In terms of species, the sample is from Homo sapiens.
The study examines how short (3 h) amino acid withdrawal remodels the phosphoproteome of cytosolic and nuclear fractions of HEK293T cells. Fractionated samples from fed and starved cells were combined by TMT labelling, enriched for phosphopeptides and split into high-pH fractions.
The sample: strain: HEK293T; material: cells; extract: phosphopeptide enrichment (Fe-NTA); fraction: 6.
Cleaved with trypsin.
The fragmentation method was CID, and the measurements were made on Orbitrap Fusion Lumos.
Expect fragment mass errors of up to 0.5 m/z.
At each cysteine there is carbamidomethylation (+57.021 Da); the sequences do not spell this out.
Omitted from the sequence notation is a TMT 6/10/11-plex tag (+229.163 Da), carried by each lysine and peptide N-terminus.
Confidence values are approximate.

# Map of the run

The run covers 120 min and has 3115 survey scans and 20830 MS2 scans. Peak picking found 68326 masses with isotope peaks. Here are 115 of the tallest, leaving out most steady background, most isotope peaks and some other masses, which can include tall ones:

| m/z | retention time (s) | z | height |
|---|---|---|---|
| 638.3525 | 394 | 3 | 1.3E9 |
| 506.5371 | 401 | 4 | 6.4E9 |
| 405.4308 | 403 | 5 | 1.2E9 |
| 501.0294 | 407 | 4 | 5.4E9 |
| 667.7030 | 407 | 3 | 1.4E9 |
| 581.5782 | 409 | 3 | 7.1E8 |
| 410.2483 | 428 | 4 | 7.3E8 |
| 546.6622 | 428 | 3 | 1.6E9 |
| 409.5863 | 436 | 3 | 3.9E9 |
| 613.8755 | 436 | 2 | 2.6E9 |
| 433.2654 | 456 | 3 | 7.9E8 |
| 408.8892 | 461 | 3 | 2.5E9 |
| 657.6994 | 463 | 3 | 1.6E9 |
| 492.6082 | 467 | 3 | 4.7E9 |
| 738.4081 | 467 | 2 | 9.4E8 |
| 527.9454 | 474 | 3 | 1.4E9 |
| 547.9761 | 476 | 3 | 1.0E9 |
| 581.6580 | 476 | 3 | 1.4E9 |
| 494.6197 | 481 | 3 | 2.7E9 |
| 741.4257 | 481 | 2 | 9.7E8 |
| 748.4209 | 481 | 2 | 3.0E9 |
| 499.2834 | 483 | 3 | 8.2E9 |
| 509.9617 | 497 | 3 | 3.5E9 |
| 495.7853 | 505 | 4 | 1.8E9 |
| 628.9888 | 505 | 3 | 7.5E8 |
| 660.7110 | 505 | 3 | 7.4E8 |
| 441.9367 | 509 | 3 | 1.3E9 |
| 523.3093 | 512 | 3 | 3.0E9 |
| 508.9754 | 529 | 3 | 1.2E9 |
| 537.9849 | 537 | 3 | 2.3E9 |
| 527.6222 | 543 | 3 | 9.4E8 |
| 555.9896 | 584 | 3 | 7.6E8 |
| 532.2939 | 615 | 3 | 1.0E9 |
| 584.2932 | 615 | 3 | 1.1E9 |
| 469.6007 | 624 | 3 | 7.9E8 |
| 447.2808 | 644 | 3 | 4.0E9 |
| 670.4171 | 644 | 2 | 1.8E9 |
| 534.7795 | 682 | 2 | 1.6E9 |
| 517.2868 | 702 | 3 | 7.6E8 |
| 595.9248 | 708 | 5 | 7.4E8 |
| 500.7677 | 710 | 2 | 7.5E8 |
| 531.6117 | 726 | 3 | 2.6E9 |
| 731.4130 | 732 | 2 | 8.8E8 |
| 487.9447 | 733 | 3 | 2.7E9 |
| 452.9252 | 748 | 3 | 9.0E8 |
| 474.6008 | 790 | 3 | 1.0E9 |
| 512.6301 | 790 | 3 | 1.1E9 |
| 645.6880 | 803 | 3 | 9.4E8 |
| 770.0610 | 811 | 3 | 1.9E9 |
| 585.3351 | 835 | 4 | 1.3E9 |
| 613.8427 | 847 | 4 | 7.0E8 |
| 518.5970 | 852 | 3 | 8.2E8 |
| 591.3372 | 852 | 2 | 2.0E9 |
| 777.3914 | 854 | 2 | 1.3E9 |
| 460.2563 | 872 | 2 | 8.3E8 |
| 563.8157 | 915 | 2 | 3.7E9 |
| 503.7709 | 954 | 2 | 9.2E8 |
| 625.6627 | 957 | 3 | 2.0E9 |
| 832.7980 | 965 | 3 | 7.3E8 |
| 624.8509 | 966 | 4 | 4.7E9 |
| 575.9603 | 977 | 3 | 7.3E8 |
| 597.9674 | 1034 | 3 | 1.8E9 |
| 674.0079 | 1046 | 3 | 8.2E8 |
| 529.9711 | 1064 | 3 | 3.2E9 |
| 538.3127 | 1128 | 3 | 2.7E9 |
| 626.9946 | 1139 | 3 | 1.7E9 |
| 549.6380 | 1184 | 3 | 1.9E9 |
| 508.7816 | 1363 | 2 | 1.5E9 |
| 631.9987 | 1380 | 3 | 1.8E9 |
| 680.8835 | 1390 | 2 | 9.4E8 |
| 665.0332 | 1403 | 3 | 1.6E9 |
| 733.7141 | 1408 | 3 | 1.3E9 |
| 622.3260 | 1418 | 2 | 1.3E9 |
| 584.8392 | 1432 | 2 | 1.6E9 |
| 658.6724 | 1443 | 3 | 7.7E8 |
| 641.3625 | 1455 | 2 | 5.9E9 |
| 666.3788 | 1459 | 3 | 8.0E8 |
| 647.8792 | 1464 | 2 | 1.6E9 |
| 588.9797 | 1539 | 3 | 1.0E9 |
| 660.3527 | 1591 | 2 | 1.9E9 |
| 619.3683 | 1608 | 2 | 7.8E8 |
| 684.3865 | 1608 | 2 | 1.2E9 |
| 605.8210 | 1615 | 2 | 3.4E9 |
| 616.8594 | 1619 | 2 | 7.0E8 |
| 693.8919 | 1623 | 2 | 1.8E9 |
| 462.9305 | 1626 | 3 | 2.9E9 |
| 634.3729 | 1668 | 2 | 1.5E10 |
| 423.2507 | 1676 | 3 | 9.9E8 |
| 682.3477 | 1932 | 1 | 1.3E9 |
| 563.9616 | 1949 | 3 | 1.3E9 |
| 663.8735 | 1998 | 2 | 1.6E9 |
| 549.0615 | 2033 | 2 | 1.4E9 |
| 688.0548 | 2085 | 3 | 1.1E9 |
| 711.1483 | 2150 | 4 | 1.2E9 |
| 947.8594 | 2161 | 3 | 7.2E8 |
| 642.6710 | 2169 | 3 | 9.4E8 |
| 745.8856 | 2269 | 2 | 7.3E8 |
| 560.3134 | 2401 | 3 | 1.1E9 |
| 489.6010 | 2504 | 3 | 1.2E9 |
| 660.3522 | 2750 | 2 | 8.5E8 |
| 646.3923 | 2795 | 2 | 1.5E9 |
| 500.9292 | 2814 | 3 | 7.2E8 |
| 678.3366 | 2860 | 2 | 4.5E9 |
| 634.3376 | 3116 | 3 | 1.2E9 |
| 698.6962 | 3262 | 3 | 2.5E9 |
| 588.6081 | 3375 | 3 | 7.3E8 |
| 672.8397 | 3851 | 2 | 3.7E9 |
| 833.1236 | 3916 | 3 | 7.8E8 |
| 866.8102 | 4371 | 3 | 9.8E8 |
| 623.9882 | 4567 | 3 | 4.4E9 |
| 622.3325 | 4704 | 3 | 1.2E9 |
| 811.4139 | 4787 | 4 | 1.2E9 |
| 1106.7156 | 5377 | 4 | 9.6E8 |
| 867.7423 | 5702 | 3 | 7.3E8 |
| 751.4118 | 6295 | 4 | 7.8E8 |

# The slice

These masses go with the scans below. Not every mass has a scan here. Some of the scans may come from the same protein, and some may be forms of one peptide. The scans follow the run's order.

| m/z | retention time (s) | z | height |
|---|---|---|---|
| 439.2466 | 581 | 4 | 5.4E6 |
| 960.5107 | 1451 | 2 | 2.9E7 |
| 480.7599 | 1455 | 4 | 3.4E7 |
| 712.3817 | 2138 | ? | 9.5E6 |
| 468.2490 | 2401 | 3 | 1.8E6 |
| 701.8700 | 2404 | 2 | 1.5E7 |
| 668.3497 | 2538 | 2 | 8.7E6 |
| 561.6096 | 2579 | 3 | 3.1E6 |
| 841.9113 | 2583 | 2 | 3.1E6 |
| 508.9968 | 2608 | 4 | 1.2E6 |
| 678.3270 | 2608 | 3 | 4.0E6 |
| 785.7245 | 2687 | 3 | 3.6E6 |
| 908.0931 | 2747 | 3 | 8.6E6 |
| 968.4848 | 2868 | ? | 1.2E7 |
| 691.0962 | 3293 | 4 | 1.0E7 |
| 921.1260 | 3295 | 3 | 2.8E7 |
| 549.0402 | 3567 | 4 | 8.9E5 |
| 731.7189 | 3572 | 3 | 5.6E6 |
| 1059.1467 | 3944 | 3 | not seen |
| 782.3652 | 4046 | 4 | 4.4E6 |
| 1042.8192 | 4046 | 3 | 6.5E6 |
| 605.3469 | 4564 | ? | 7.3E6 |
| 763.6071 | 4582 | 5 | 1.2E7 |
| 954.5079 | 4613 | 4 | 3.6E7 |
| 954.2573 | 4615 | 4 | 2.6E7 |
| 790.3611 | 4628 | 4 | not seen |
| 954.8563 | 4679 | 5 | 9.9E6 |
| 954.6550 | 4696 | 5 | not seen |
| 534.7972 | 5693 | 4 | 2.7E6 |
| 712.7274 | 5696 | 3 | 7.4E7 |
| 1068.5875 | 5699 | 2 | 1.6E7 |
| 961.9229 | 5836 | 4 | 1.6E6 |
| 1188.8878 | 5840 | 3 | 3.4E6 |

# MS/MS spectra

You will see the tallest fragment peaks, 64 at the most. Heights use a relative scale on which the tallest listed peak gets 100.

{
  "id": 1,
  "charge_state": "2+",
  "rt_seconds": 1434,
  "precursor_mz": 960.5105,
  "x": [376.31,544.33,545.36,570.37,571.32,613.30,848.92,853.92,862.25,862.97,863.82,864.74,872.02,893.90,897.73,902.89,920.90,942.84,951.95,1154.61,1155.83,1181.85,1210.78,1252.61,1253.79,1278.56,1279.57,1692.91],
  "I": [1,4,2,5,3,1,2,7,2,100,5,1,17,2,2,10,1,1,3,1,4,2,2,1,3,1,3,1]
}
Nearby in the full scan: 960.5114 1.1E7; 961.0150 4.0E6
Peptide: SALS[Phospho]PSKS[Phospho]PAK - 65%; alternatively S[Phospho]ALSPSKS[Phospho]PAK - 15%
Same sequence; the site is what is uncertain.
Source protein: E3 SUMO-protein ligase RanBP2 (RANBP2, P49792) (or a close relative)
What each peak is, taking the likeliest candidate:
- y1, 376.31
- y3, 544.33
- y6, 1155.83
- y4-98, 613.30
- y7-98, 1154.61
- b4-98, 570.37
- b8-98, 1278.56
- y3 M+1, 545.36

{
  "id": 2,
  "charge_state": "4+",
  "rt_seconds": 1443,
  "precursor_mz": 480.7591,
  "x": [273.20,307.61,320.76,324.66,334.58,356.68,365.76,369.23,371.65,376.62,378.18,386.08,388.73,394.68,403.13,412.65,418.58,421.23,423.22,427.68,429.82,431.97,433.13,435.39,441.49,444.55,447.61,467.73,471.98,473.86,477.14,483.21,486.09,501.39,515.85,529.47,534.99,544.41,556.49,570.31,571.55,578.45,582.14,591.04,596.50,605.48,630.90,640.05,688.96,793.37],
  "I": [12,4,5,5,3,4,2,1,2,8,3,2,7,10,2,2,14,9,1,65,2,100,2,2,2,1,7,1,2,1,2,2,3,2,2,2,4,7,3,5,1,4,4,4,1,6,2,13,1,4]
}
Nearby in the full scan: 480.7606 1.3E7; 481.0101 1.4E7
Peptide: SALS[Phospho]PSKS[Phospho]PAK - 90%
Source protein: E3 SUMO-protein ligase RanBP2 (RANBP2, P49792) (or a close relative)
What each peak is:
- y1, 376.62
- y2, 447.61
- y4-98^2, 307.61
- y5-98^2, 486.09
- b5-98^2, 334.58
- b6-98^2, 378.18
- b8-98^2, 640.05

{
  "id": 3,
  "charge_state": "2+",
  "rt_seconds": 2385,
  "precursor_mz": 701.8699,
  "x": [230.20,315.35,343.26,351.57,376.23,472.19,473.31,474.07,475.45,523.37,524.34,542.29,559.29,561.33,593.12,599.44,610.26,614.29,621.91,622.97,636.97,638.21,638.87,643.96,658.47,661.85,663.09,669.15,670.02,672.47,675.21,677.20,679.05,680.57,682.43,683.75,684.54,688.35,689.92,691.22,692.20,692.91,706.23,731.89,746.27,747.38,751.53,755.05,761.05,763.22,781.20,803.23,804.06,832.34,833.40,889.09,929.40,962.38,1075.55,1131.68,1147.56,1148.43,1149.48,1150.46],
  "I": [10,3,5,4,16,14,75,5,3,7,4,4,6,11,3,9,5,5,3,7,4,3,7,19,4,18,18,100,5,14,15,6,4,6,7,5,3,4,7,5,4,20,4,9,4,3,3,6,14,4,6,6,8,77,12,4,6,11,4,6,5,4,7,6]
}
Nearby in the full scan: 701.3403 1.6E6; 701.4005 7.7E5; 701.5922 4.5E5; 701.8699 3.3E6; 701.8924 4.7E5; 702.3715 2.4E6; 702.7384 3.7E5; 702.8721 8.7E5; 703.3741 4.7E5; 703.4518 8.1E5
Peptide: IESFGS[Phospho]PK - 99%
Source protein: E3 SUMO-protein ligase RanBP2 (RANBP2, P49792)
What each peak is:
- y1, 376.23
- y2, 473.31
- b1, 343.26
- b2, 472.19
- b3, 559.29
- b4, 706.23
- y3-98, 542.29
- y4-98, 599.44
- y7-98, 962.38
- b4-18, 688.35
- b6-98, 832.34
- b7-98, 929.40
- a1, 315.35
- parent-18^2, 692.91

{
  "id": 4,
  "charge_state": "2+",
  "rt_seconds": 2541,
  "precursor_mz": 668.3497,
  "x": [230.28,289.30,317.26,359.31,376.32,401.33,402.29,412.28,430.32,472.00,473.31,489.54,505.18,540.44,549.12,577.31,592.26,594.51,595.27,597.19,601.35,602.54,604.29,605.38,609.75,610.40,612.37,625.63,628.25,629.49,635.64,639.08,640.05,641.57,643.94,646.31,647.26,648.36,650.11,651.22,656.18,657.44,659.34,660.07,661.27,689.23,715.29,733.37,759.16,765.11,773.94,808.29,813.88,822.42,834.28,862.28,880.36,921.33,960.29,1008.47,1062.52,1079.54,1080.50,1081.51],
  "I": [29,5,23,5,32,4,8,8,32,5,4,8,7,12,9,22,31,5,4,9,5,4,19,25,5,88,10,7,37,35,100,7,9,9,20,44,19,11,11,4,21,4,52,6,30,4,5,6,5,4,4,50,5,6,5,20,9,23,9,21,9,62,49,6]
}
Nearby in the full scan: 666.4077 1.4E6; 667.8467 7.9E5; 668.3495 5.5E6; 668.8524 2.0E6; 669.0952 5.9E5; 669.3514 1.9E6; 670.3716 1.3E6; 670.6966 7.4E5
Peptide: SIFS[Phospho]SEK - 90%; alternatively SIFSS[Phospho]EK - 5%
Same sequence; the site is what is uncertain.
Source protein: E3 SUMO-protein ligase RanBP2 (RANBP2, P49792)
What each peak is, taking the likeliest candidate:
- y1, 376.32
- y3, 592.26
- b1, 317.26
- b2, 430.32
- b3, 577.31
- y1-17, 359.31
- y4-98, 661.27
- b2-18, 412.28
- b4-98, 646.31
- b5-98, 733.37
- a1, 289.30
- a2, 402.29
- parent-18^2, 659.34
- b4-98 M+1, 647.26

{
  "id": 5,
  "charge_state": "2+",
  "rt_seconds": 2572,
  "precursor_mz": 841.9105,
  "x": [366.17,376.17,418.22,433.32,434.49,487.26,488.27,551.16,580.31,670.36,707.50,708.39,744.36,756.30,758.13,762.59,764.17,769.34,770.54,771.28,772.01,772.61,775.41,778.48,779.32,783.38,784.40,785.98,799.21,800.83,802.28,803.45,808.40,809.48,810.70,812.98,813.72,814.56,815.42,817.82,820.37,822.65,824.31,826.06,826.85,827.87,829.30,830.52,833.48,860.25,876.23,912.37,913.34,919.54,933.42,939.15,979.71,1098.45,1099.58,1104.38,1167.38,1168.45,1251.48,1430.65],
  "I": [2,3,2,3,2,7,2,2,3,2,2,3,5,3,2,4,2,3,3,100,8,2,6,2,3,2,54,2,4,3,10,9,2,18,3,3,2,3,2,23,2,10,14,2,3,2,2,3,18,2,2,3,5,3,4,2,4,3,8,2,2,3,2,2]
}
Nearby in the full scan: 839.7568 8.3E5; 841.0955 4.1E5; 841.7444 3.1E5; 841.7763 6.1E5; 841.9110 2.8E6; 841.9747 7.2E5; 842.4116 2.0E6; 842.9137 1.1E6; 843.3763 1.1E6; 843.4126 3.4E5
Peptide: STS[Phospho]GEGFQFGK - 85%; alternatively S[Phospho]TSGEGFQFGK - 10%
Same sequence; the site is what is uncertain.
Source protein: E3 SUMO-protein ligase RanBP2 (RANBP2, P49792) (or a close relative)
What each peak is, taking the likeliest candidate:
- y1, 376.17
- y2, 433.32
- y3, 580.31
- y4, 708.39
- y6, 912.37
- y8, 1098.45
- b5, 771.28
- y9-98, 1167.38
- b3-98, 487.26
- b3-98 M+1, 488.27

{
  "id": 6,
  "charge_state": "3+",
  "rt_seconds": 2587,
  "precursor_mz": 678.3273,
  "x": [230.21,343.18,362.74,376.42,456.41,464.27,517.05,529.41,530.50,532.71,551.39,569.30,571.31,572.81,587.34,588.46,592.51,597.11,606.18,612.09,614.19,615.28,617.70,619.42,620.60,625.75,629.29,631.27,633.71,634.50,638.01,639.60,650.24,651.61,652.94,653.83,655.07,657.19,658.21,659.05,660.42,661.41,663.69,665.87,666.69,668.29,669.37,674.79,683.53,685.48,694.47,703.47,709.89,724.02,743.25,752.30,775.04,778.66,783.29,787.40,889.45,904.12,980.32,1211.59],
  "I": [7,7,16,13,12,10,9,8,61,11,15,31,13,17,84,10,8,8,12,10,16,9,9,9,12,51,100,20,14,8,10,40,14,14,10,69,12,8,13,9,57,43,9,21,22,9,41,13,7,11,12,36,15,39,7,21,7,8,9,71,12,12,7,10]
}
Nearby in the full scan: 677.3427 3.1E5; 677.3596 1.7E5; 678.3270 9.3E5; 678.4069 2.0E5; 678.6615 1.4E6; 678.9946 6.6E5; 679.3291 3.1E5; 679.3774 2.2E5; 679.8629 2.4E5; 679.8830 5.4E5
Peptide: RS[Phospho]DDMFTFHGPGK - 95%; alternatively RSDDMFT[Phospho]FHGPGK - 5%
Same sequence; the site is what is uncertain.
Source protein: E3 SUMO-protein ligase RanBP2 (RANBP2, P49792)
What each peak is, taking the likeliest candidate:
- y1, 376.42
- y3, 530.50
- y4, 587.34
- y5^2, 362.74
- y9^2, 625.75
- y10^2, 683.53
- b3, 668.29
- b4, 783.29
- b9^2, 724.02
- y4-18, 569.30
- y8-18^2, 551.39
- b3-18, 650.24
- b4-98^2, 343.18
- b7-98^2, 532.71
- b7-18^2, 572.81
- b8-98, 1211.59
- b8-98^2, 606.18
- b10-98^2, 703.47
- b10-18^2, 743.25
- b10^2 or b11-98^2, 752.30
- y4 M+1, 588.46

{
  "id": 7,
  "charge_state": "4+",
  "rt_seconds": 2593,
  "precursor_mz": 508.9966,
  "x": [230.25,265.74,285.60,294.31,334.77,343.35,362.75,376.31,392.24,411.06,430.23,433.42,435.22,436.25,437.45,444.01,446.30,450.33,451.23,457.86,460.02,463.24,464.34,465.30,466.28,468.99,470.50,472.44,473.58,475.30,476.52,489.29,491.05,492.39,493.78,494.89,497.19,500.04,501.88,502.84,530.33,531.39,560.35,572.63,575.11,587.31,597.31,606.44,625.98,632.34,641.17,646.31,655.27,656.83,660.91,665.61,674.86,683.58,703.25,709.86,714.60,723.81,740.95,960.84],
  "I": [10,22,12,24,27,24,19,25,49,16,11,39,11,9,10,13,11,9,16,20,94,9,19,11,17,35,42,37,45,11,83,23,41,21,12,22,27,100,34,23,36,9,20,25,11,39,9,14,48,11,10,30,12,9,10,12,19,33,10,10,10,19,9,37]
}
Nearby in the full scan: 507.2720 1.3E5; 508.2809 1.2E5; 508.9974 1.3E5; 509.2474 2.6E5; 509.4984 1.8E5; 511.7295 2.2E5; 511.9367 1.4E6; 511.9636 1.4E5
The same neutral mass as scan 6, at another charge and at about the same time. The peaks in common include scan 6's b9^2, y1, y3, y4, y9^2 and y10^2.
Peptide: RS[Phospho]DDMFTFHGPGK - 99%
Source protein: E3 SUMO-protein ligase RanBP2 (RANBP2, P49792)
What each peak is:
- y1, 376.31
- y2, 433.42
- y3, 530.33
- y4, 587.31
- y4^2, 294.31
- y8^2, 560.35
- y9^2, 625.98
- y10^2, 683.58
- y11^2, 740.95
- b3^2, 334.77
- b4^2, 392.24
- b5^2, 457.86
- b8^2, 655.27
- b9^2, 723.81
- b4-98^2, 343.35
- b8-98^2, 606.44
- b11-98^3 or b10^3, 501.88

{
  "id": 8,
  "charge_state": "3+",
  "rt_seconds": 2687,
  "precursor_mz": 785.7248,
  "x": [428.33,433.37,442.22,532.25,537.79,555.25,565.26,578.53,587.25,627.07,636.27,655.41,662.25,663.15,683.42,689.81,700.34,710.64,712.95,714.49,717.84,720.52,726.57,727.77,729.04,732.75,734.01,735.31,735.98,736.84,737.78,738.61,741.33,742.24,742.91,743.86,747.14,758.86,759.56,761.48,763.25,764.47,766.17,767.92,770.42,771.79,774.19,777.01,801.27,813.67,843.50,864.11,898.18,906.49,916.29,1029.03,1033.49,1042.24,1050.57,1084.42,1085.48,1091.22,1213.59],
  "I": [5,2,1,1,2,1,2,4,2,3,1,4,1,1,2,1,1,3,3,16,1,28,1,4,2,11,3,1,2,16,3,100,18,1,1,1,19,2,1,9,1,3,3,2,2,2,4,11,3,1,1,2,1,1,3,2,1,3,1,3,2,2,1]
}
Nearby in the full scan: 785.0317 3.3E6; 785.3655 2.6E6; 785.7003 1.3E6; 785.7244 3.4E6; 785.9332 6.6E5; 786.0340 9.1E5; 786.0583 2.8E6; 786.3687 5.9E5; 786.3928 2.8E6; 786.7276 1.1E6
Peptide: LAERSEVAAGGGS[Phospho]WDDRLR at M+1 - 50%; alternatively LAERS[Phospho]EVAAGGGSWDDRLR at M+1 - 5%; alternatively SQSMNDSEGDNCKLRR - 5%
Source protein: Microtubule-associated protein 1S (MAP1S, Q66K74), if the peptide is right
What each peak is, taking the likeliest candidate:
- y8, 1084.42
- y13^2, 720.52
- y14-98^2, 735.98
- b12-18^2, 655.41
- b13-18^2, 738.61
- y8 M+1, 1085.48

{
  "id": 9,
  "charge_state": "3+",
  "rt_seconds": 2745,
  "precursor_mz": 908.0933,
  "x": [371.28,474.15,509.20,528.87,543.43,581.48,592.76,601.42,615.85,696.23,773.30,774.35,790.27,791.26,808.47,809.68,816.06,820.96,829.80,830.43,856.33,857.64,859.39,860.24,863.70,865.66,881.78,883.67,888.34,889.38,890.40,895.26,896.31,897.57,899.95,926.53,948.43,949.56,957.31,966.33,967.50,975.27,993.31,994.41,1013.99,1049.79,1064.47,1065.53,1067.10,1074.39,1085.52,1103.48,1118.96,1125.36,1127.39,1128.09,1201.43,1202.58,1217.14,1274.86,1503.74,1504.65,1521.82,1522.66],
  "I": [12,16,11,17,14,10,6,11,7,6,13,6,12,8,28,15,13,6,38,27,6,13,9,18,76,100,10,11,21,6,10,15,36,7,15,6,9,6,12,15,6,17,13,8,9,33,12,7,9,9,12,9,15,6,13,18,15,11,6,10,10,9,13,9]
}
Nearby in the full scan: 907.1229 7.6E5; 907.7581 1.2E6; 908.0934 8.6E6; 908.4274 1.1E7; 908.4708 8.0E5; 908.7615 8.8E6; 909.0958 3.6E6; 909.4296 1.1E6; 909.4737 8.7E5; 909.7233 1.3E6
Peptide: EDALDDSVSSSSVHASPLASS[Phospho]PVR - 90%; alternatively EDALDDSVSSSSVHASPLAS[Phospho]SPVR - 10%
Same sequence; the site is what is uncertain.
Source protein: E3 SUMO-protein ligase RanBP2 (RANBP2, P49792) (or a close relative)
What each peak is, taking the likeliest candidate:
- y3, 371.28
- y6, 696.23
- y9, 993.31
- y10, 1064.47
- y11, 1201.43
- y11^2, 601.42
- y22^2, 1125.36
- b2, 474.15
- b5, 773.30
- b6, 888.34
- b8, 1074.39
- b13, 1521.82
- b14^2, 829.80
- b15^2, 865.66
- b18^2, 1013.99
- b19^2, 1049.79
- b23^2, 1274.86
- y8-98, 808.47
- y11-98, 1103.48
- y19-98^2, 926.53
- b14-18^2, 820.96
- b15-18^2, 856.33
- b16-18^2, 899.95
- b17-18^2, 948.43
- b21-98^2, 1127.39
- b17^2 or b7-18, 957.31
- y10-98 or y19-18^2, 966.33
- b7 or y19^2, 975.27
- b5 M+1, 774.35
- y9 M+1, 994.41
- y10 M+1, 1065.53
- y11 M+1, 1202.58
- b13 M+1, 1522.66

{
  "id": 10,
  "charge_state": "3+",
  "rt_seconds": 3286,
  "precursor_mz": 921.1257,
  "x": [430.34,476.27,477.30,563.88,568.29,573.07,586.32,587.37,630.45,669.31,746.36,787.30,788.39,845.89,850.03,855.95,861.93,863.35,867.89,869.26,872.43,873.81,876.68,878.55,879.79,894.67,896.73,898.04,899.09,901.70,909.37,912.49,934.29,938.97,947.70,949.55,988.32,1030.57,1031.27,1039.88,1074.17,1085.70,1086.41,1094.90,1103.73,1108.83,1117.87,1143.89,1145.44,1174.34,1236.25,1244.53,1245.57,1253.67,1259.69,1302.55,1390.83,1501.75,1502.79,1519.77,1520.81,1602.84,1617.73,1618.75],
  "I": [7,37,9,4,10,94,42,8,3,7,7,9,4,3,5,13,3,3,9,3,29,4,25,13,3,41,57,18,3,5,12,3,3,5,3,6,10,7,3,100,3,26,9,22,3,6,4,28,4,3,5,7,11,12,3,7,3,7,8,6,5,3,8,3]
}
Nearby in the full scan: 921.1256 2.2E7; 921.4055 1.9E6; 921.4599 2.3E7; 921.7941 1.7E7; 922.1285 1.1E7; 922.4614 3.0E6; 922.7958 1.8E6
Peptide: SISS[Phospho]PSVSSETMDKPVDLSTR - 90%; alternatively SIS[Phospho]SPSVSSETMDKPVDLSTR - 5%
Same sequence; the site is what is uncertain.
Source protein: E3 SUMO-protein ligase RanBP2 (RANBP2, P49792)
What each peak is, taking the likeliest candidate:
- y4, 476.27
- y7, 787.30
- y8^2, 573.07
- y9, 1259.69
- y9^2, 630.45
- y10, 1390.83
- y11^2, 746.36
- y14^2, 898.04
- y15^2, 947.70
- y17^2, 1039.88
- b2, 430.34
- b12, 1502.79
- b13, 1617.73
- b14^2, 988.32
- b16^2, 1086.41
- b17^2, 1143.89
- y12-18, 1602.84
- y17-18^2, 1030.57
- y18-98^2, 1074.17
- y19-98^2, 1117.87
- y20-98^2, 1174.34
- b4-98, 586.32
- b7-18, 949.55
- b13-98, 1519.77
- b17-98^2, 1094.90
- b20-98^2, 1245.57
- y4 M+1, 477.30
- b4-98 M+1, 587.37
- y7 M+1, 788.39
- b13-98 M+1, 1520.81
- b13 M+1, 1618.75

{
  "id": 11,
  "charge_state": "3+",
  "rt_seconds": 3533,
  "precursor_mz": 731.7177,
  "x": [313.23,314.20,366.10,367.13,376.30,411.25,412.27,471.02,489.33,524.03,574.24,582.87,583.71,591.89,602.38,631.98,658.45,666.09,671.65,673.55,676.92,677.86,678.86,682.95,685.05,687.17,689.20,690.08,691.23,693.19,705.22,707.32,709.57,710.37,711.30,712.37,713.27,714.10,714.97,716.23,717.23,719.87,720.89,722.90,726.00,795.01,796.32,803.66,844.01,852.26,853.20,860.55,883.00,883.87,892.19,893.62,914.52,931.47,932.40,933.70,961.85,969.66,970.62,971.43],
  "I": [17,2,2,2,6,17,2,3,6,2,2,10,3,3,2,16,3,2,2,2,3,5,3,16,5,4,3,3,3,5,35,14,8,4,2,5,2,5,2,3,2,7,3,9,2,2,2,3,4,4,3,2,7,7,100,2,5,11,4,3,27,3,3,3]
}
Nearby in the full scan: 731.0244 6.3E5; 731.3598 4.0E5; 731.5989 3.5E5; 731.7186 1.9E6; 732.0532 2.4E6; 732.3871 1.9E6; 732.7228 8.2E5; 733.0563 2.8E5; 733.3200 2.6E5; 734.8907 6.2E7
Peptide: T[Phospho]PPRWAEDQNSLLK - 95%
Source protein: E3 SUMO-protein ligase RanBP2 (RANBP2, P49792) (or a close relative)
What each peak is:
- y1, 376.30
- y2, 489.33
- y3, 602.38
- y6, 931.47
- y11^2, 795.01
- y13^2, 892.19
- b1, 411.25
- b8^2, 631.98
- b8-98^2, 582.87
- b13-98^2, 860.55
- b1 M+1, 412.27
- y6 M+1, 932.40

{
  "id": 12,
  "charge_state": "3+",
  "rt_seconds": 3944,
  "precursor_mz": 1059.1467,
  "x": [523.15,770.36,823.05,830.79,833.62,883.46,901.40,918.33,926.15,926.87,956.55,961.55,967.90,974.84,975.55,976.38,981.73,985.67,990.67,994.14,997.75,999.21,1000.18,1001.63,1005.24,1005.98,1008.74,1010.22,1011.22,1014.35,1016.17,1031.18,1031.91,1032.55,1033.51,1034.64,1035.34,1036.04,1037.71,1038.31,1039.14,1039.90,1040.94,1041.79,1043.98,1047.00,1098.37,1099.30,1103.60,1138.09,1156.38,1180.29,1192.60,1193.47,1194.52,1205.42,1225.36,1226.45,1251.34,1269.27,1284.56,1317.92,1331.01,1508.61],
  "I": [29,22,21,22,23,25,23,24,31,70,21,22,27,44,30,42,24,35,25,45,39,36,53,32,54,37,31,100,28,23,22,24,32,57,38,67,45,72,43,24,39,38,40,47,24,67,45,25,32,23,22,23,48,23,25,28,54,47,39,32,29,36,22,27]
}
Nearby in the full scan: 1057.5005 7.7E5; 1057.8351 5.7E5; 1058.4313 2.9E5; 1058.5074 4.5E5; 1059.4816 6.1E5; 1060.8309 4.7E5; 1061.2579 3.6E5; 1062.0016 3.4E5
Peptide: FGHVDQENS[Phospho]PSFM[Oxidation]FQGSSNTEFK at M+1 - 30%; alternatively FGHVDQENSPS[Phospho]FM[Oxidation]FQGSSNTEFK at M+1 - 10%
Same sequence; the site is what is uncertain.
Source protein: E3 SUMO-protein ligase RanBP2 (RANBP2, P49792), if the peptide is right
What each peak is, taking the likeliest candidate:
- y2, 523.15
- y8, 1098.37
- y14^2, 926.87
- y15^2, 1010.22
- b8, 1156.38
- b13^2, 901.40
- b14^2, 974.84
- b15^2, 1039.14
- b9-98, 1225.36
- a7, 1014.35
- y8 M+1, 1099.30

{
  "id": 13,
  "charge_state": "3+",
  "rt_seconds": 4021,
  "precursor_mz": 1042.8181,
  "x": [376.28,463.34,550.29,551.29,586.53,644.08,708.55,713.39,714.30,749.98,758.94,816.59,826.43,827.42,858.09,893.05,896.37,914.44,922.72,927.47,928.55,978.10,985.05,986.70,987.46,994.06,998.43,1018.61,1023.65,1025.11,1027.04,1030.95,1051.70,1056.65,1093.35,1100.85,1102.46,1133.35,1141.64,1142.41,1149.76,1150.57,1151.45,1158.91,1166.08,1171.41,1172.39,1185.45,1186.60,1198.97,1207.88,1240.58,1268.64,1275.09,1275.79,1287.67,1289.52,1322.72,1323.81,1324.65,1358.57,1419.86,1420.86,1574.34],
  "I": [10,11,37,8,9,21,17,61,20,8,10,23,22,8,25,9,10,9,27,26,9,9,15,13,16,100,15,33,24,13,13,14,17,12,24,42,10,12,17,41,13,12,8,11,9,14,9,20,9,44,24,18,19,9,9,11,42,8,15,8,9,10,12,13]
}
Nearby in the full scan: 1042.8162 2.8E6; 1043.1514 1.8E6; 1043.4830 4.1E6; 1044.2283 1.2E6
Peptide: SLLSHEFQDETDT[Phospho]EEETLYSSK - 85%; alternatively SLLSHEFQDET[Phospho]DTEEETLYSSK - 10%
Same sequence; the site is what is uncertain.
Source protein: Carboxypeptidase D (CPD, O75976)
What each peak is, taking the likeliest candidate:
- y1, 376.28
- y2, 463.34
- y3, 550.29
- y4, 713.39
- y5, 826.43
- y6, 927.47
- y7, 1056.65
- y8, 1185.45
- b6, 896.37
- b8^2, 586.53
- b9^2, 644.08
- b10^2, 708.55
- b11^2, 758.94
- b12^2, 816.59
- b16^2, 1100.85
- b19^2, 1289.52
- b9-18, 1268.64
- b11-18^2, 749.98
- b13-98^2, 858.09
- b15-18^2, 1027.04
- b16-98^2, 1051.70
- b17-98^2, 1102.46
- b17-18^2 or b17-17^2, 1142.41
- b18-18^2 or b18-17^2, 1198.97
- y3 M+1, 551.29
- y4 M+1, 714.30
- y5 M+1, 827.42
- y6 M+1, 928.55
- y8 M+1, 1186.60

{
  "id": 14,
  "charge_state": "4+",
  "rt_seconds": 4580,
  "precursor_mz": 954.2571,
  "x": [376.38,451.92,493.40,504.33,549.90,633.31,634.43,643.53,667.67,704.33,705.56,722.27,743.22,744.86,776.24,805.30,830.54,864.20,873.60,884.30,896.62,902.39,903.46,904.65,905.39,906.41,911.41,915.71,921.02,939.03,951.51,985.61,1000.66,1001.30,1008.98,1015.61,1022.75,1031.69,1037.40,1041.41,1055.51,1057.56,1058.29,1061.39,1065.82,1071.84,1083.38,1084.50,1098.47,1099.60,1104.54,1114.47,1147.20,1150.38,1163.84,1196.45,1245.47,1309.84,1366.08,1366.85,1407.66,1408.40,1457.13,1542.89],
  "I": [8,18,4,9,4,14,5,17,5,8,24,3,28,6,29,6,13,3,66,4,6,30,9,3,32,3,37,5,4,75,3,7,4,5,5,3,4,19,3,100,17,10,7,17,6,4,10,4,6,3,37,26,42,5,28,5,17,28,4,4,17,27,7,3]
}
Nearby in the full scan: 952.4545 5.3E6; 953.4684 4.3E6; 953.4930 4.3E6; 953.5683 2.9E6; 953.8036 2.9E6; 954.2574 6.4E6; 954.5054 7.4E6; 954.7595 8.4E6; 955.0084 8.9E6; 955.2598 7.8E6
Peptide: KKPEDSPSDDDVLIVYELT[Phospho]PTAEQK - 99%
Source protein: E3 SUMO-protein ligase RanBP2 (RANBP2, P49792)
What each peak is:
- y2, 504.33
- y3, 633.31
- y4, 704.33
- y5, 805.30
- y6, 902.39
- y6^2, 451.92
- y7, 1083.38
- y8, 1196.45
- y10^2, 744.86
- b3, 1041.41
- b5^2, 643.53
- b11^2, 951.51
- b13^2, 1057.56
- b13^3, 705.56
- b14^3, 743.22
- b15^2, 1163.84
- b15^3, 776.24
- b16^2, 1245.47
- b16^3, 830.54
- b17^2, 1309.84
- b17^3, 873.60
- b18^2, 1366.08
- b18^3, 911.41
- b22^3, 1061.39
- b23^3, 1104.54
- b24^3, 1147.20
- y6-18, 884.30
- y7-98, 985.61
- y7-98^2, 493.40
- y8-98, 1098.47
- y8-98^2, 549.90
- b19-98^2, 1407.66
- b19-98^3, 939.03
- b14^2 or b24-98^3, 1114.47
- y3 M+1, 634.43
- y6 M+1, 903.46
- y7 M+1, 1084.50
- y8-98 M+1, 1099.60

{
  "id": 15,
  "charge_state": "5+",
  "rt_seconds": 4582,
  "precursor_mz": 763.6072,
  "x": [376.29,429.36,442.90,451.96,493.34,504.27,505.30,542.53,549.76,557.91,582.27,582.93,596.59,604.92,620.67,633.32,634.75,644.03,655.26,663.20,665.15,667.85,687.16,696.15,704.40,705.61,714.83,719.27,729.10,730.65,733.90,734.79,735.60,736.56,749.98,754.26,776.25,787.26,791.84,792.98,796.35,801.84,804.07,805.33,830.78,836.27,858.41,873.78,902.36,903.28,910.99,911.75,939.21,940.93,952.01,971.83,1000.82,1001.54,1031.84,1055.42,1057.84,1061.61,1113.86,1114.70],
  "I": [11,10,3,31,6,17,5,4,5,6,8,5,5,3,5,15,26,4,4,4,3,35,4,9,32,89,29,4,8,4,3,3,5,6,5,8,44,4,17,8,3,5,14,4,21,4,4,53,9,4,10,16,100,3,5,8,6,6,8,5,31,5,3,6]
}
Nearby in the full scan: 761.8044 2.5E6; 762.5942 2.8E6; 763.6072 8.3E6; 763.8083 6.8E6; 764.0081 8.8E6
The same neutral mass as scan 14, in a different charge state and at about the same time. Recurring here: that scan's b16^3, b17^3, y2, y3, y4, y5, y6 and y6^2.
Peptide: KKPEDSPSDDDVLIVYELT[Phospho]PTAEQK - 98%
Source protein: E3 SUMO-protein ligase RanBP2 (RANBP2, P49792)
What each peak is:
- y1, 376.29
- y2, 504.27
- y3, 633.32
- y4, 704.40
- y5, 805.33
- y6, 902.36
- y6^2, 451.96
- b12^3, 667.85
- b13^2, 1057.84
- b13^3, 705.61
- b15^3, 776.25
- b16^3, 830.78
- b17^3, 873.78
- y7-98^2, 493.34
- y8-98^2, 549.76
- y13-98^2, 858.41
- b19-98^3, 939.21
- y2 M+1, 505.30
- y6 M+1, 903.28

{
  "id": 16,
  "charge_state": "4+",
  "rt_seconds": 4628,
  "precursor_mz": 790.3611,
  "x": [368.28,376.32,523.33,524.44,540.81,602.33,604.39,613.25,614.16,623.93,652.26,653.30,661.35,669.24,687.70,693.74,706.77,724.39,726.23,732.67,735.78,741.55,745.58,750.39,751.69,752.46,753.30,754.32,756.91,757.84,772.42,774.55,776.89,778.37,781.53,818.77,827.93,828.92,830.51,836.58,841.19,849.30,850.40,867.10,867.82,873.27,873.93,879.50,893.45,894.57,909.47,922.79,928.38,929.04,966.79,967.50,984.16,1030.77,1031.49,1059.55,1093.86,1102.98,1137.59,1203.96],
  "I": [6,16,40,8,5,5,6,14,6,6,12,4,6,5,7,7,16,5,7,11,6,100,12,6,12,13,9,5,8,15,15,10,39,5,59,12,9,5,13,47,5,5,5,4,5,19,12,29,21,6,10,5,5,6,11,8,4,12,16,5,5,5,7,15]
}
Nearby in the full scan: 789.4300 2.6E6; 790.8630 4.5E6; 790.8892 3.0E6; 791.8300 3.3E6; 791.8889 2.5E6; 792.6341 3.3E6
Peptide: FGHVDQENS[Phospho]PSFMFQGSSNTEFK - 95%
Source protein: E3 SUMO-protein ligase RanBP2 (RANBP2, P49792)
What each peak is:
- y1, 376.32
- y2, 523.33
- y3, 652.26
- b12^2, 827.93
- b13^2, 893.45
- b14^2, 966.79
- b15^2, 1030.77
- b17^2, 1102.98
- b19^2, 1203.96
- y5-17, 850.40
- b9-98^2, 613.25
- b11-18^2, 745.58
- b12-18^2, 818.77
- y14-18^2 or y21^3, 909.47
- y2 M+1, 524.44
- y3 M+1, 653.30

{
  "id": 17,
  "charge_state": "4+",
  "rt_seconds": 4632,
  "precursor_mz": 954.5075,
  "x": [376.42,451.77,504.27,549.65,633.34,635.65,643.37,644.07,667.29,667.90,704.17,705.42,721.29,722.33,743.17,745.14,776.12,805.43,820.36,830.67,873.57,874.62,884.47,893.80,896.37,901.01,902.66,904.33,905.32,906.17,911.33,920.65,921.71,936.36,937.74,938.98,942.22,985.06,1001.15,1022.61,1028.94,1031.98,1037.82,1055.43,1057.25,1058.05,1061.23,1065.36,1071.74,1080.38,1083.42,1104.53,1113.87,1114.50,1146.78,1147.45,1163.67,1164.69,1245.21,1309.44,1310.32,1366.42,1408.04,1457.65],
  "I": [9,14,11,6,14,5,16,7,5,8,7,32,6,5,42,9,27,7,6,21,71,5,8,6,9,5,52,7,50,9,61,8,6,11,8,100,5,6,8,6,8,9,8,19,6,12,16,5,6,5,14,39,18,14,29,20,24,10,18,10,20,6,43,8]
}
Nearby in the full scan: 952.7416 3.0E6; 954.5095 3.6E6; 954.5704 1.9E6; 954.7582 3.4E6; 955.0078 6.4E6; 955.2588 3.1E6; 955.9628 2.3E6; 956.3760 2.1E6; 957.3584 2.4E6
Peptide: KKPEDSPSDDDVLIVYELT[Phospho]PTAEQK at M+1 - 99%
Source protein: E3 SUMO-protein ligase RanBP2 (RANBP2, P49792)
What each peak is:
- y1, 376.42
- y2, 504.27
- y3, 633.34
- y5, 805.43
- y6, 902.66
- y6^2, 451.77
- y7, 1083.42
- b5^2, 643.37
- b12^2, 1001.15
- b12^3, 667.90
- b13^2, 1058.05
- b13^3, 705.42
- b14^3, 743.17
- b15^2, 1163.67
- b15^3, 776.12
- b16^2, 1245.21
- b16^3, 830.67
- b17^3, 873.57
- b18^2, 1366.42
- b18^3, 911.33
- b22^3, 1061.23
- b23^3, 1104.53
- y6-18, 884.47
- y7-18, 1065.36
- y8-98^2, 549.65
- b19-98^2, 1408.04
- b19-98^3, 938.98
- b14^2 or b24-98^3, 1114.50

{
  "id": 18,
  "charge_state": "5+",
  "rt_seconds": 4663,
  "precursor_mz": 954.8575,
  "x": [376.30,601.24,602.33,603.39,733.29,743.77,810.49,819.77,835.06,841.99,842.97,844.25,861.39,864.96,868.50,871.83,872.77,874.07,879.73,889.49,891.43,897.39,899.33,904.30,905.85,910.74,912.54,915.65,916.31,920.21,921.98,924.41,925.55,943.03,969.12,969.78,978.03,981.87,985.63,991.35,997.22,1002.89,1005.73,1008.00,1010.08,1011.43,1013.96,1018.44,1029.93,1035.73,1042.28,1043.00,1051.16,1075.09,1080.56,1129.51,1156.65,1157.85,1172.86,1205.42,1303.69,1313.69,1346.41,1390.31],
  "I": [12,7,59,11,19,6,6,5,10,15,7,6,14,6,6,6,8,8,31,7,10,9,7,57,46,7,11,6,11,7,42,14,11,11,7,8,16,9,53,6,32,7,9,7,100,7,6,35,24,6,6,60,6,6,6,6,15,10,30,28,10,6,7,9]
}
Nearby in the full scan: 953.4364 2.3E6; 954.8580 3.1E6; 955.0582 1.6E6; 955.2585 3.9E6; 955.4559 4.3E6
Peptide: ANTSGDFEKDDDAYKTEDS[Phospho]DDIHFEPVVQMPEK at M+1 - 45%; alternatively ANTS[Phospho]GDFEKDDDAYKTEDSDDIHFEPVVQMPEK at M+1 - 20%; alternatively ANTSGDFEKDDDAYKT[Phospho]EDSDDIHFEPVVQMPEK at M+1 - 10%; alternatively ANT[Phospho]SGDFEKDDDAYKTEDSDDIHFEPVVQMPEK at M+1 - 10%
Same sequence; the site is what is uncertain.
Source protein: E3 SUMO-protein ligase RanBP2 (RANBP2, P49792) (or a close relative)
What each peak is, taking the likeliest candidate:
- y1, 376.30
- y3, 602.33
- y4, 733.29
- y5, 861.39
- y8, 1156.65
- y12^2, 841.99
- b11^2, 819.77
- b21^3, 1029.93
- b25^3, 1205.42
- b28^3, 1303.69
- b7-18, 904.30
- b21-98^3, 997.22
- b25-98^3 or b15^2, 1172.86
- y8 M+1, 1157.85

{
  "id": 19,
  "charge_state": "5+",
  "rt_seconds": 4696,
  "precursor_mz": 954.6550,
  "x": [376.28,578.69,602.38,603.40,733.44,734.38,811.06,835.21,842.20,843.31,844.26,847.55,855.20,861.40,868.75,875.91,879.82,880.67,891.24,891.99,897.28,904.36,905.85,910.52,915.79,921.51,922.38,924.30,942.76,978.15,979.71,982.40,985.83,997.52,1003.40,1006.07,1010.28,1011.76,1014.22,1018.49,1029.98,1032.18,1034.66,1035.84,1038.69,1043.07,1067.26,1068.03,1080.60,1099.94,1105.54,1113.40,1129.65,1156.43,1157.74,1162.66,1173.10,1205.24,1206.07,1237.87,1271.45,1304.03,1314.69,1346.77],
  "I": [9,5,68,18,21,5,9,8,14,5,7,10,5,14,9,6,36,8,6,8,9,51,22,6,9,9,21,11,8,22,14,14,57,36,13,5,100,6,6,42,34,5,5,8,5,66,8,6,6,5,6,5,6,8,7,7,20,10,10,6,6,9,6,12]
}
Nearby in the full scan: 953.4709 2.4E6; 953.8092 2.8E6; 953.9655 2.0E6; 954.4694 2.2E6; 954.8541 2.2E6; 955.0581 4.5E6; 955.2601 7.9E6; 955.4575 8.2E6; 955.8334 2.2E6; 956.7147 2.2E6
Peptide: ANTSGDFEKDDDAYKTEDS[Phospho]DDIHFEPVVQMPEK - 45%; alternatively ANTS[Phospho]GDFEKDDDAYKTEDSDDIHFEPVVQMPEK - 25%; alternatively ANT[Phospho]SGDFEKDDDAYKTEDSDDIHFEPVVQMPEK - 15%; alternatively ANTSGDFEKDDDAYKT[Phospho]EDSDDIHFEPVVQMPEK - 10%
Same sequence; the site is what is uncertain.
Source protein: E3 SUMO-protein ligase RanBP2 (RANBP2, P49792) (or a close relative)
What each peak is, taking the likeliest candidate:
- y1, 376.28
- y3, 602.38
- y4, 733.44
- y5, 861.40
- y12^2, 842.20
- y17^2, 1162.66
- b7, 922.38
- b15^2, 1173.10
- b21^3, 1029.98
- b7-18, 904.36
- b21-98^3, 997.52
- b24-98^3, 1129.65
- y8 or b24-18^3, 1156.43
- b25^3 or b26-98^3, 1205.24
- y4 M+1, 734.38

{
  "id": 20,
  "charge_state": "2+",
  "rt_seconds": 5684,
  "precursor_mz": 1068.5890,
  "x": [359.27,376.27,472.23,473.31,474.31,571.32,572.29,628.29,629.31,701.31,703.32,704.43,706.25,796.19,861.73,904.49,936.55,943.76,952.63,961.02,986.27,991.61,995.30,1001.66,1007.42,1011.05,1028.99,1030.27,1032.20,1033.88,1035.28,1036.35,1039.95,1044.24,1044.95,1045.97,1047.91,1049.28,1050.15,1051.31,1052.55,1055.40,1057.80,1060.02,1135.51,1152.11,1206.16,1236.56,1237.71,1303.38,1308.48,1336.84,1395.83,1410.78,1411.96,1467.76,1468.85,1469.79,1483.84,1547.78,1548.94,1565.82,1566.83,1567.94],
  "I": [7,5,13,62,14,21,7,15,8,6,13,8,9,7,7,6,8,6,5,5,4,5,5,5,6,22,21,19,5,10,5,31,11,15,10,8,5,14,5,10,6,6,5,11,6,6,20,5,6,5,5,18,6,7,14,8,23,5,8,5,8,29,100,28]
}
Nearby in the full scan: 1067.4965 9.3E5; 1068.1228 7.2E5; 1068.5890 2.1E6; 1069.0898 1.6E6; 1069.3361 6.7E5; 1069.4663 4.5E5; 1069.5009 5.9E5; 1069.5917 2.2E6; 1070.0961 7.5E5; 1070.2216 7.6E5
Peptide: ELVGPPLAETVFT[Phospho]PK - 85%; alternatively ELVGPPLAET[Phospho]VFTPK - 15%
Same sequence; the site is what is uncertain.
Source protein: E3 SUMO-protein ligase RanBP2 (RANBP2, P49792)
What each peak is, taking the likeliest candidate:
- y1, 376.27
- y2, 473.31
- y6, 1001.66
- b2, 472.23
- b3, 571.32
- b4, 628.29
- b9, 1135.51
- b10, 1236.56
- y4-98, 703.32
- y11-98, 1410.78
- y12-98, 1467.76
- y12-18, 1547.78
- y13-98, 1566.83
- y10^2 or y11-98^2, 706.25
- y12 or b13-98, 1565.82
- y2 M+1, 474.31
- b3 M+1, 572.29
- b4 M+1, 629.31
- y13-98 M+1, 1567.94

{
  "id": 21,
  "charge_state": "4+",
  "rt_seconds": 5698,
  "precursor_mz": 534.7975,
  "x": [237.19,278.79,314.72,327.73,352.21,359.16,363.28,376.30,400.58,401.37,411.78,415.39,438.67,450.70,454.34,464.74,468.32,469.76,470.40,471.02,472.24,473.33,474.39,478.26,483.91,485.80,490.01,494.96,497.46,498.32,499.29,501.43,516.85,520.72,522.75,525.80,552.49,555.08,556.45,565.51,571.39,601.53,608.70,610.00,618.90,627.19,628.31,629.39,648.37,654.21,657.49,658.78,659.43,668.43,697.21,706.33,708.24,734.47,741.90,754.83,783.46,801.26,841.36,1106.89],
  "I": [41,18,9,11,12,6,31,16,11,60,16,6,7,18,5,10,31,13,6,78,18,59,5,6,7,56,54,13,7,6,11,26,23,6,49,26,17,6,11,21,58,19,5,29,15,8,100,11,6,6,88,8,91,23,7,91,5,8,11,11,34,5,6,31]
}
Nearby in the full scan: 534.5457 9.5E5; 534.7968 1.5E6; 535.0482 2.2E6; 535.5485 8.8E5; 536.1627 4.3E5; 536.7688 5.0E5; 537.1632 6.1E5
Same neutral mass as scan 20, at another charge and at about the same time. Shared peaks include that scan's b3, b4, y1 and y2.
Peptide: ELVGPPLAETVFT[Phospho]PK - 99%
Source protein: E3 SUMO-protein ligase RanBP2 (RANBP2, P49792)
What each peak is:
- y1, 376.30
- y2, 473.33
- y3, 654.21
- y3^2, 327.73
- y4, 801.26
- y4^2, 401.37
- y5^2, 450.70
- y6^2, 501.43
- y8^2, 601.53
- y10^2, 706.33
- y11^2, 754.83
- b1, 359.16
- b3, 571.39
- b4, 628.31
- b4^2, 314.72
- b6^2, 411.78
- b7^2, 468.32
- b10^2, 618.90
- b11^2, 668.43
- b12^2, 741.90
- y3-98, 556.45
- y3-98^2, 278.79
- y4-98^2, 352.21
- y7-98^2, 516.85
- y8-98^2, 552.49
- y9-98^2, 608.70
- y12-98^2, 734.47
- b2-18, 454.34
- b8-18^2, 494.96
- b10-18^2, 610.00
- b11-18^2, 659.43
- y10-98^2 or y9^2, 657.49
- y12^2 or b13-98^2, 783.46
- y2 M+1, 474.39
- b4 M+1, 629.39

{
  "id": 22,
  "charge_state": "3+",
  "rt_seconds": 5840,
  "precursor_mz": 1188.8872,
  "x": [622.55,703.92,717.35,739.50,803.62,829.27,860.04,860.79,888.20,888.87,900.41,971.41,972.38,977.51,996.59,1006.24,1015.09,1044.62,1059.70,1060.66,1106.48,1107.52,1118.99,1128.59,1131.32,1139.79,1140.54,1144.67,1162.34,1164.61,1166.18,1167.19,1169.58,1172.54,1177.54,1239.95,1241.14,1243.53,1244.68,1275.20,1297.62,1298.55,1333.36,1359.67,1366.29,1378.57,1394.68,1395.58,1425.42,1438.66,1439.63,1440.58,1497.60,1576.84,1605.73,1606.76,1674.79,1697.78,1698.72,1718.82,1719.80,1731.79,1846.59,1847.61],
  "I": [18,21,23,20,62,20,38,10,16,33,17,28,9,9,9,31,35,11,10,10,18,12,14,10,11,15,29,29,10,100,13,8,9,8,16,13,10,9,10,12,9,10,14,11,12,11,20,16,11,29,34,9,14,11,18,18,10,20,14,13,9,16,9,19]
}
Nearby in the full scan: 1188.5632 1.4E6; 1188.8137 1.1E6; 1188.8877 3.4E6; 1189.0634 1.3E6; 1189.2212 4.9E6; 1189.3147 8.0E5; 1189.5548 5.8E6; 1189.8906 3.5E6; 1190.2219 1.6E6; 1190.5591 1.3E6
Peptide: DSLGDFIEHYAQLGPSS[Phospho]PEQLAAGAEEGGGPR - 55%; alternatively DSLGDFIEHYAQLGPS[Phospho]SPEQLAAGAEEGGGPR - 35%
Same sequence; the site is what is uncertain.
Source protein: Transcriptional regulator protein Pur-beta (PURB, Q96QR8)
What each peak is, taking the likeliest candidate:
- y9, 829.27
- y10, 900.41
- y11, 971.41
- y15, 1438.66
- y21^2, 1044.62
- b5, 717.35
- b7, 977.51
- b8, 1106.48
- b9, 1243.53
- b9^2, 622.55
- b10^2, 703.92
- b11^2, 739.50
- b13, 1718.82
- b13^2, 860.04
- b14^2, 888.87
- b21^2, 1297.62
- b22^2, 1333.36
- b17-98^2, 1015.09
- b23-18^2, 1359.67
- y16^2 or b12^2, 803.62
- b12 or y16, 1605.73
- y11 M+1, 972.38
- b8 M+1, 1107.52
- b13 M+1, 1719.80

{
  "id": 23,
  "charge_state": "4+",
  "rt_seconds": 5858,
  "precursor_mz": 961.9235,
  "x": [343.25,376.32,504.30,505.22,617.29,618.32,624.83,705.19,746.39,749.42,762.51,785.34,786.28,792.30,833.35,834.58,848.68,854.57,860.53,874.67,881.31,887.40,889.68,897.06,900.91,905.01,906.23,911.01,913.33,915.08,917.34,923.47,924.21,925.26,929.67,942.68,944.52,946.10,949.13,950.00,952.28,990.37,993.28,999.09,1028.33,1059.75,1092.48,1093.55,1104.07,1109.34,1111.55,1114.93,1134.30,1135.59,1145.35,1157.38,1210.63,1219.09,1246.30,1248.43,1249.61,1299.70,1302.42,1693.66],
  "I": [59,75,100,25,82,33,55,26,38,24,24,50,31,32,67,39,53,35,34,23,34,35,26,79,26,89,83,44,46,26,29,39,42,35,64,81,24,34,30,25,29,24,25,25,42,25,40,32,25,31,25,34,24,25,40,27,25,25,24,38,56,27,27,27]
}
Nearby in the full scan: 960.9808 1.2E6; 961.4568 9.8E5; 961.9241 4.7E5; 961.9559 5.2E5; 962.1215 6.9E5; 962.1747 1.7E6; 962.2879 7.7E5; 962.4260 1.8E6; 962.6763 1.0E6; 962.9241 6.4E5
Peptide: LPPTFFCGVCS[Phospho]DTDEDNGNGEDFQSELQK - 55%; alternatively LPPTFFCGVCSDT[Phospho]DEDNGNGEDFQSELQK - 40%
Same sequence; the site is what is uncertain.
Source protein: E3 SUMO-protein ligase RanBP2 (RANBP2, P49792)
What each peak is, taking the likeliest candidate:
- y1, 376.32
- y2, 504.30
- y3, 617.29
- y4, 746.39
- y5, 833.35
- y11^2, 762.51
- y18^2, 1135.59
- y19^2, 1219.09
- b1, 343.25
- b5, 785.34
- b7, 1092.48
- b9, 1248.43
- y6-17, 944.52
- b13-98, 1693.66
- b21-18^2, 1302.42
- y10^2 or b10^2, 705.19
- b14-98^2 or y14^2, 905.01
- y2 M+1, 505.22
- y3 M+1, 618.32
- b5 M+1, 786.28
- b7 M+1, 1093.55

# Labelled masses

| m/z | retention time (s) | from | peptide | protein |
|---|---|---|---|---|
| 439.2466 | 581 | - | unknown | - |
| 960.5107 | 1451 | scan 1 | SALS[Phospho]PSKS[Phospho]PAK (site uncertain) | RANBP2 (or a close relative) |
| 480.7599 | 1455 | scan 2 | SALS[Phospho]PSKS[Phospho]PAK | RANBP2 (or a close relative) |
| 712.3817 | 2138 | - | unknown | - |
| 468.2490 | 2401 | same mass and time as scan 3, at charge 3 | IESFGS[Phospho]PK | RANBP2 |
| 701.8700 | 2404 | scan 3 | IESFGS[Phospho]PK | RANBP2 |
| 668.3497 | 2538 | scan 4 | SIFS[Phospho]SEK (site uncertain) | RANBP2 |
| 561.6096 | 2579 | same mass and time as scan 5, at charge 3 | STS[Phospho]GEGFQFGK (site uncertain) | RANBP2 (or a close relative) |
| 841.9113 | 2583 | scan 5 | STS[Phospho]GEGFQFGK (site uncertain) | RANBP2 (or a close relative) |
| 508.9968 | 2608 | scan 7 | RS[Phospho]DDMFTFHGPGK | RANBP2 |
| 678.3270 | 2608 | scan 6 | RS[Phospho]DDMFTFHGPGK (site uncertain) | RANBP2 |
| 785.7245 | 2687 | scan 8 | LAERSEVAAGGGS[Phospho]WDDRLR at M+1 (uncertain) | MAP1S, if the peptide is right |
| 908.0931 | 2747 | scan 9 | EDALDDSVSSSSVHASPLASS[Phospho]PVR (site uncertain) | RANBP2 (or a close relative) |
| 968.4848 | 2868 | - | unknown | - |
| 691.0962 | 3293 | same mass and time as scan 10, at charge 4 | SISS[Phospho]PSVSSETMDKPVDLSTR (site uncertain) | RANBP2 |
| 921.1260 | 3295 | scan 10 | SISS[Phospho]PSVSSETMDKPVDLSTR (site uncertain) | RANBP2 |
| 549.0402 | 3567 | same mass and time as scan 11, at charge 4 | T[Phospho]PPRWAEDQNSLLK | RANBP2 (or a close relative) |
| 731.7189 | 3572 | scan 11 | T[Phospho]PPRWAEDQNSLLK | RANBP2 (or a close relative) |
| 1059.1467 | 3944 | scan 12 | FGHVDQENS[Phospho]PSFM[Oxidation]FQGSSNTEFK at M+1 (only a guess) | RANBP2, if the peptide is right |
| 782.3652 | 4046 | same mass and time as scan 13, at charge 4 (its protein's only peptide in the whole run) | SLLSHEFQDETDT[Phospho]EEETLYSSK (site uncertain) | CPD (rests on one peptide) |
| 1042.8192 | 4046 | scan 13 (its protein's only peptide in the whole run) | SLLSHEFQDETDT[Phospho]EEETLYSSK (site uncertain) | CPD (rests on one peptide) |
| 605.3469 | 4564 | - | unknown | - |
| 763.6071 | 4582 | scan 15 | KKPEDSPSDDDVLIVYELT[Phospho]PTAEQK | RANBP2 |
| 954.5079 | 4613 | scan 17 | KKPEDSPSDDDVLIVYELT[Phospho]PTAEQK at M+1 | RANBP2 |
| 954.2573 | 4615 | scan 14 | KKPEDSPSDDDVLIVYELT[Phospho]PTAEQK | RANBP2 |
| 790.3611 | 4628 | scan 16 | FGHVDQENS[Phospho]PSFMFQGSSNTEFK | RANBP2 |
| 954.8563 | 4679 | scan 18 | ANTSGDFEKDDDAYKTEDS[Phospho]DDIHFEPVVQMPEK at M+1 (site uncertain) | RANBP2 (or a close relative) |
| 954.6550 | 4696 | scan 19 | ANTSGDFEKDDDAYKTEDS[Phospho]DDIHFEPVVQMPEK (site uncertain) | RANBP2 (or a close relative) |
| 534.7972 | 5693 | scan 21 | ELVGPPLAETVFT[Phospho]PK | RANBP2 |
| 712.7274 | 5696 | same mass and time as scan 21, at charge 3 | ELVGPPLAETVFT[Phospho]PK | RANBP2 |
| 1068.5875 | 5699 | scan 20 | ELVGPPLAETVFT[Phospho]PK (site uncertain) | RANBP2 |
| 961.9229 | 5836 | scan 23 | LPPTFFCGVCS[Phospho]DTDEDNGNGEDFQSELQK (site uncertain) | RANBP2 |
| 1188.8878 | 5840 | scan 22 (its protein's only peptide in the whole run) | DSLGDFIEHYAQLGPSS[Phospho]PEQLAAGAEEGGGPR (site uncertain) | PURB (rests on one peptide) |

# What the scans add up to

- Scans 1, 2, 3, 4, 5, 6, 7, 9, 10, 11, 14, 15, 16, 17, 18, 19, 20, 21 and 23: 13 peptides of E3 SUMO-protein ligase RanBP2 (RANBP2, P49792). These scans cover residues 799-812, 1127-1139, 1384-1398, 1861-1883, 1953-1963, 1990-2022, 2231-2254, 2273-2283, 2523-2529, 2621-2645, 2731-2759, 2802-2822 and 3202-3209 of its 3224 residues. 5 of the peptides could also come from a close relative. Scan 12 may belong here too.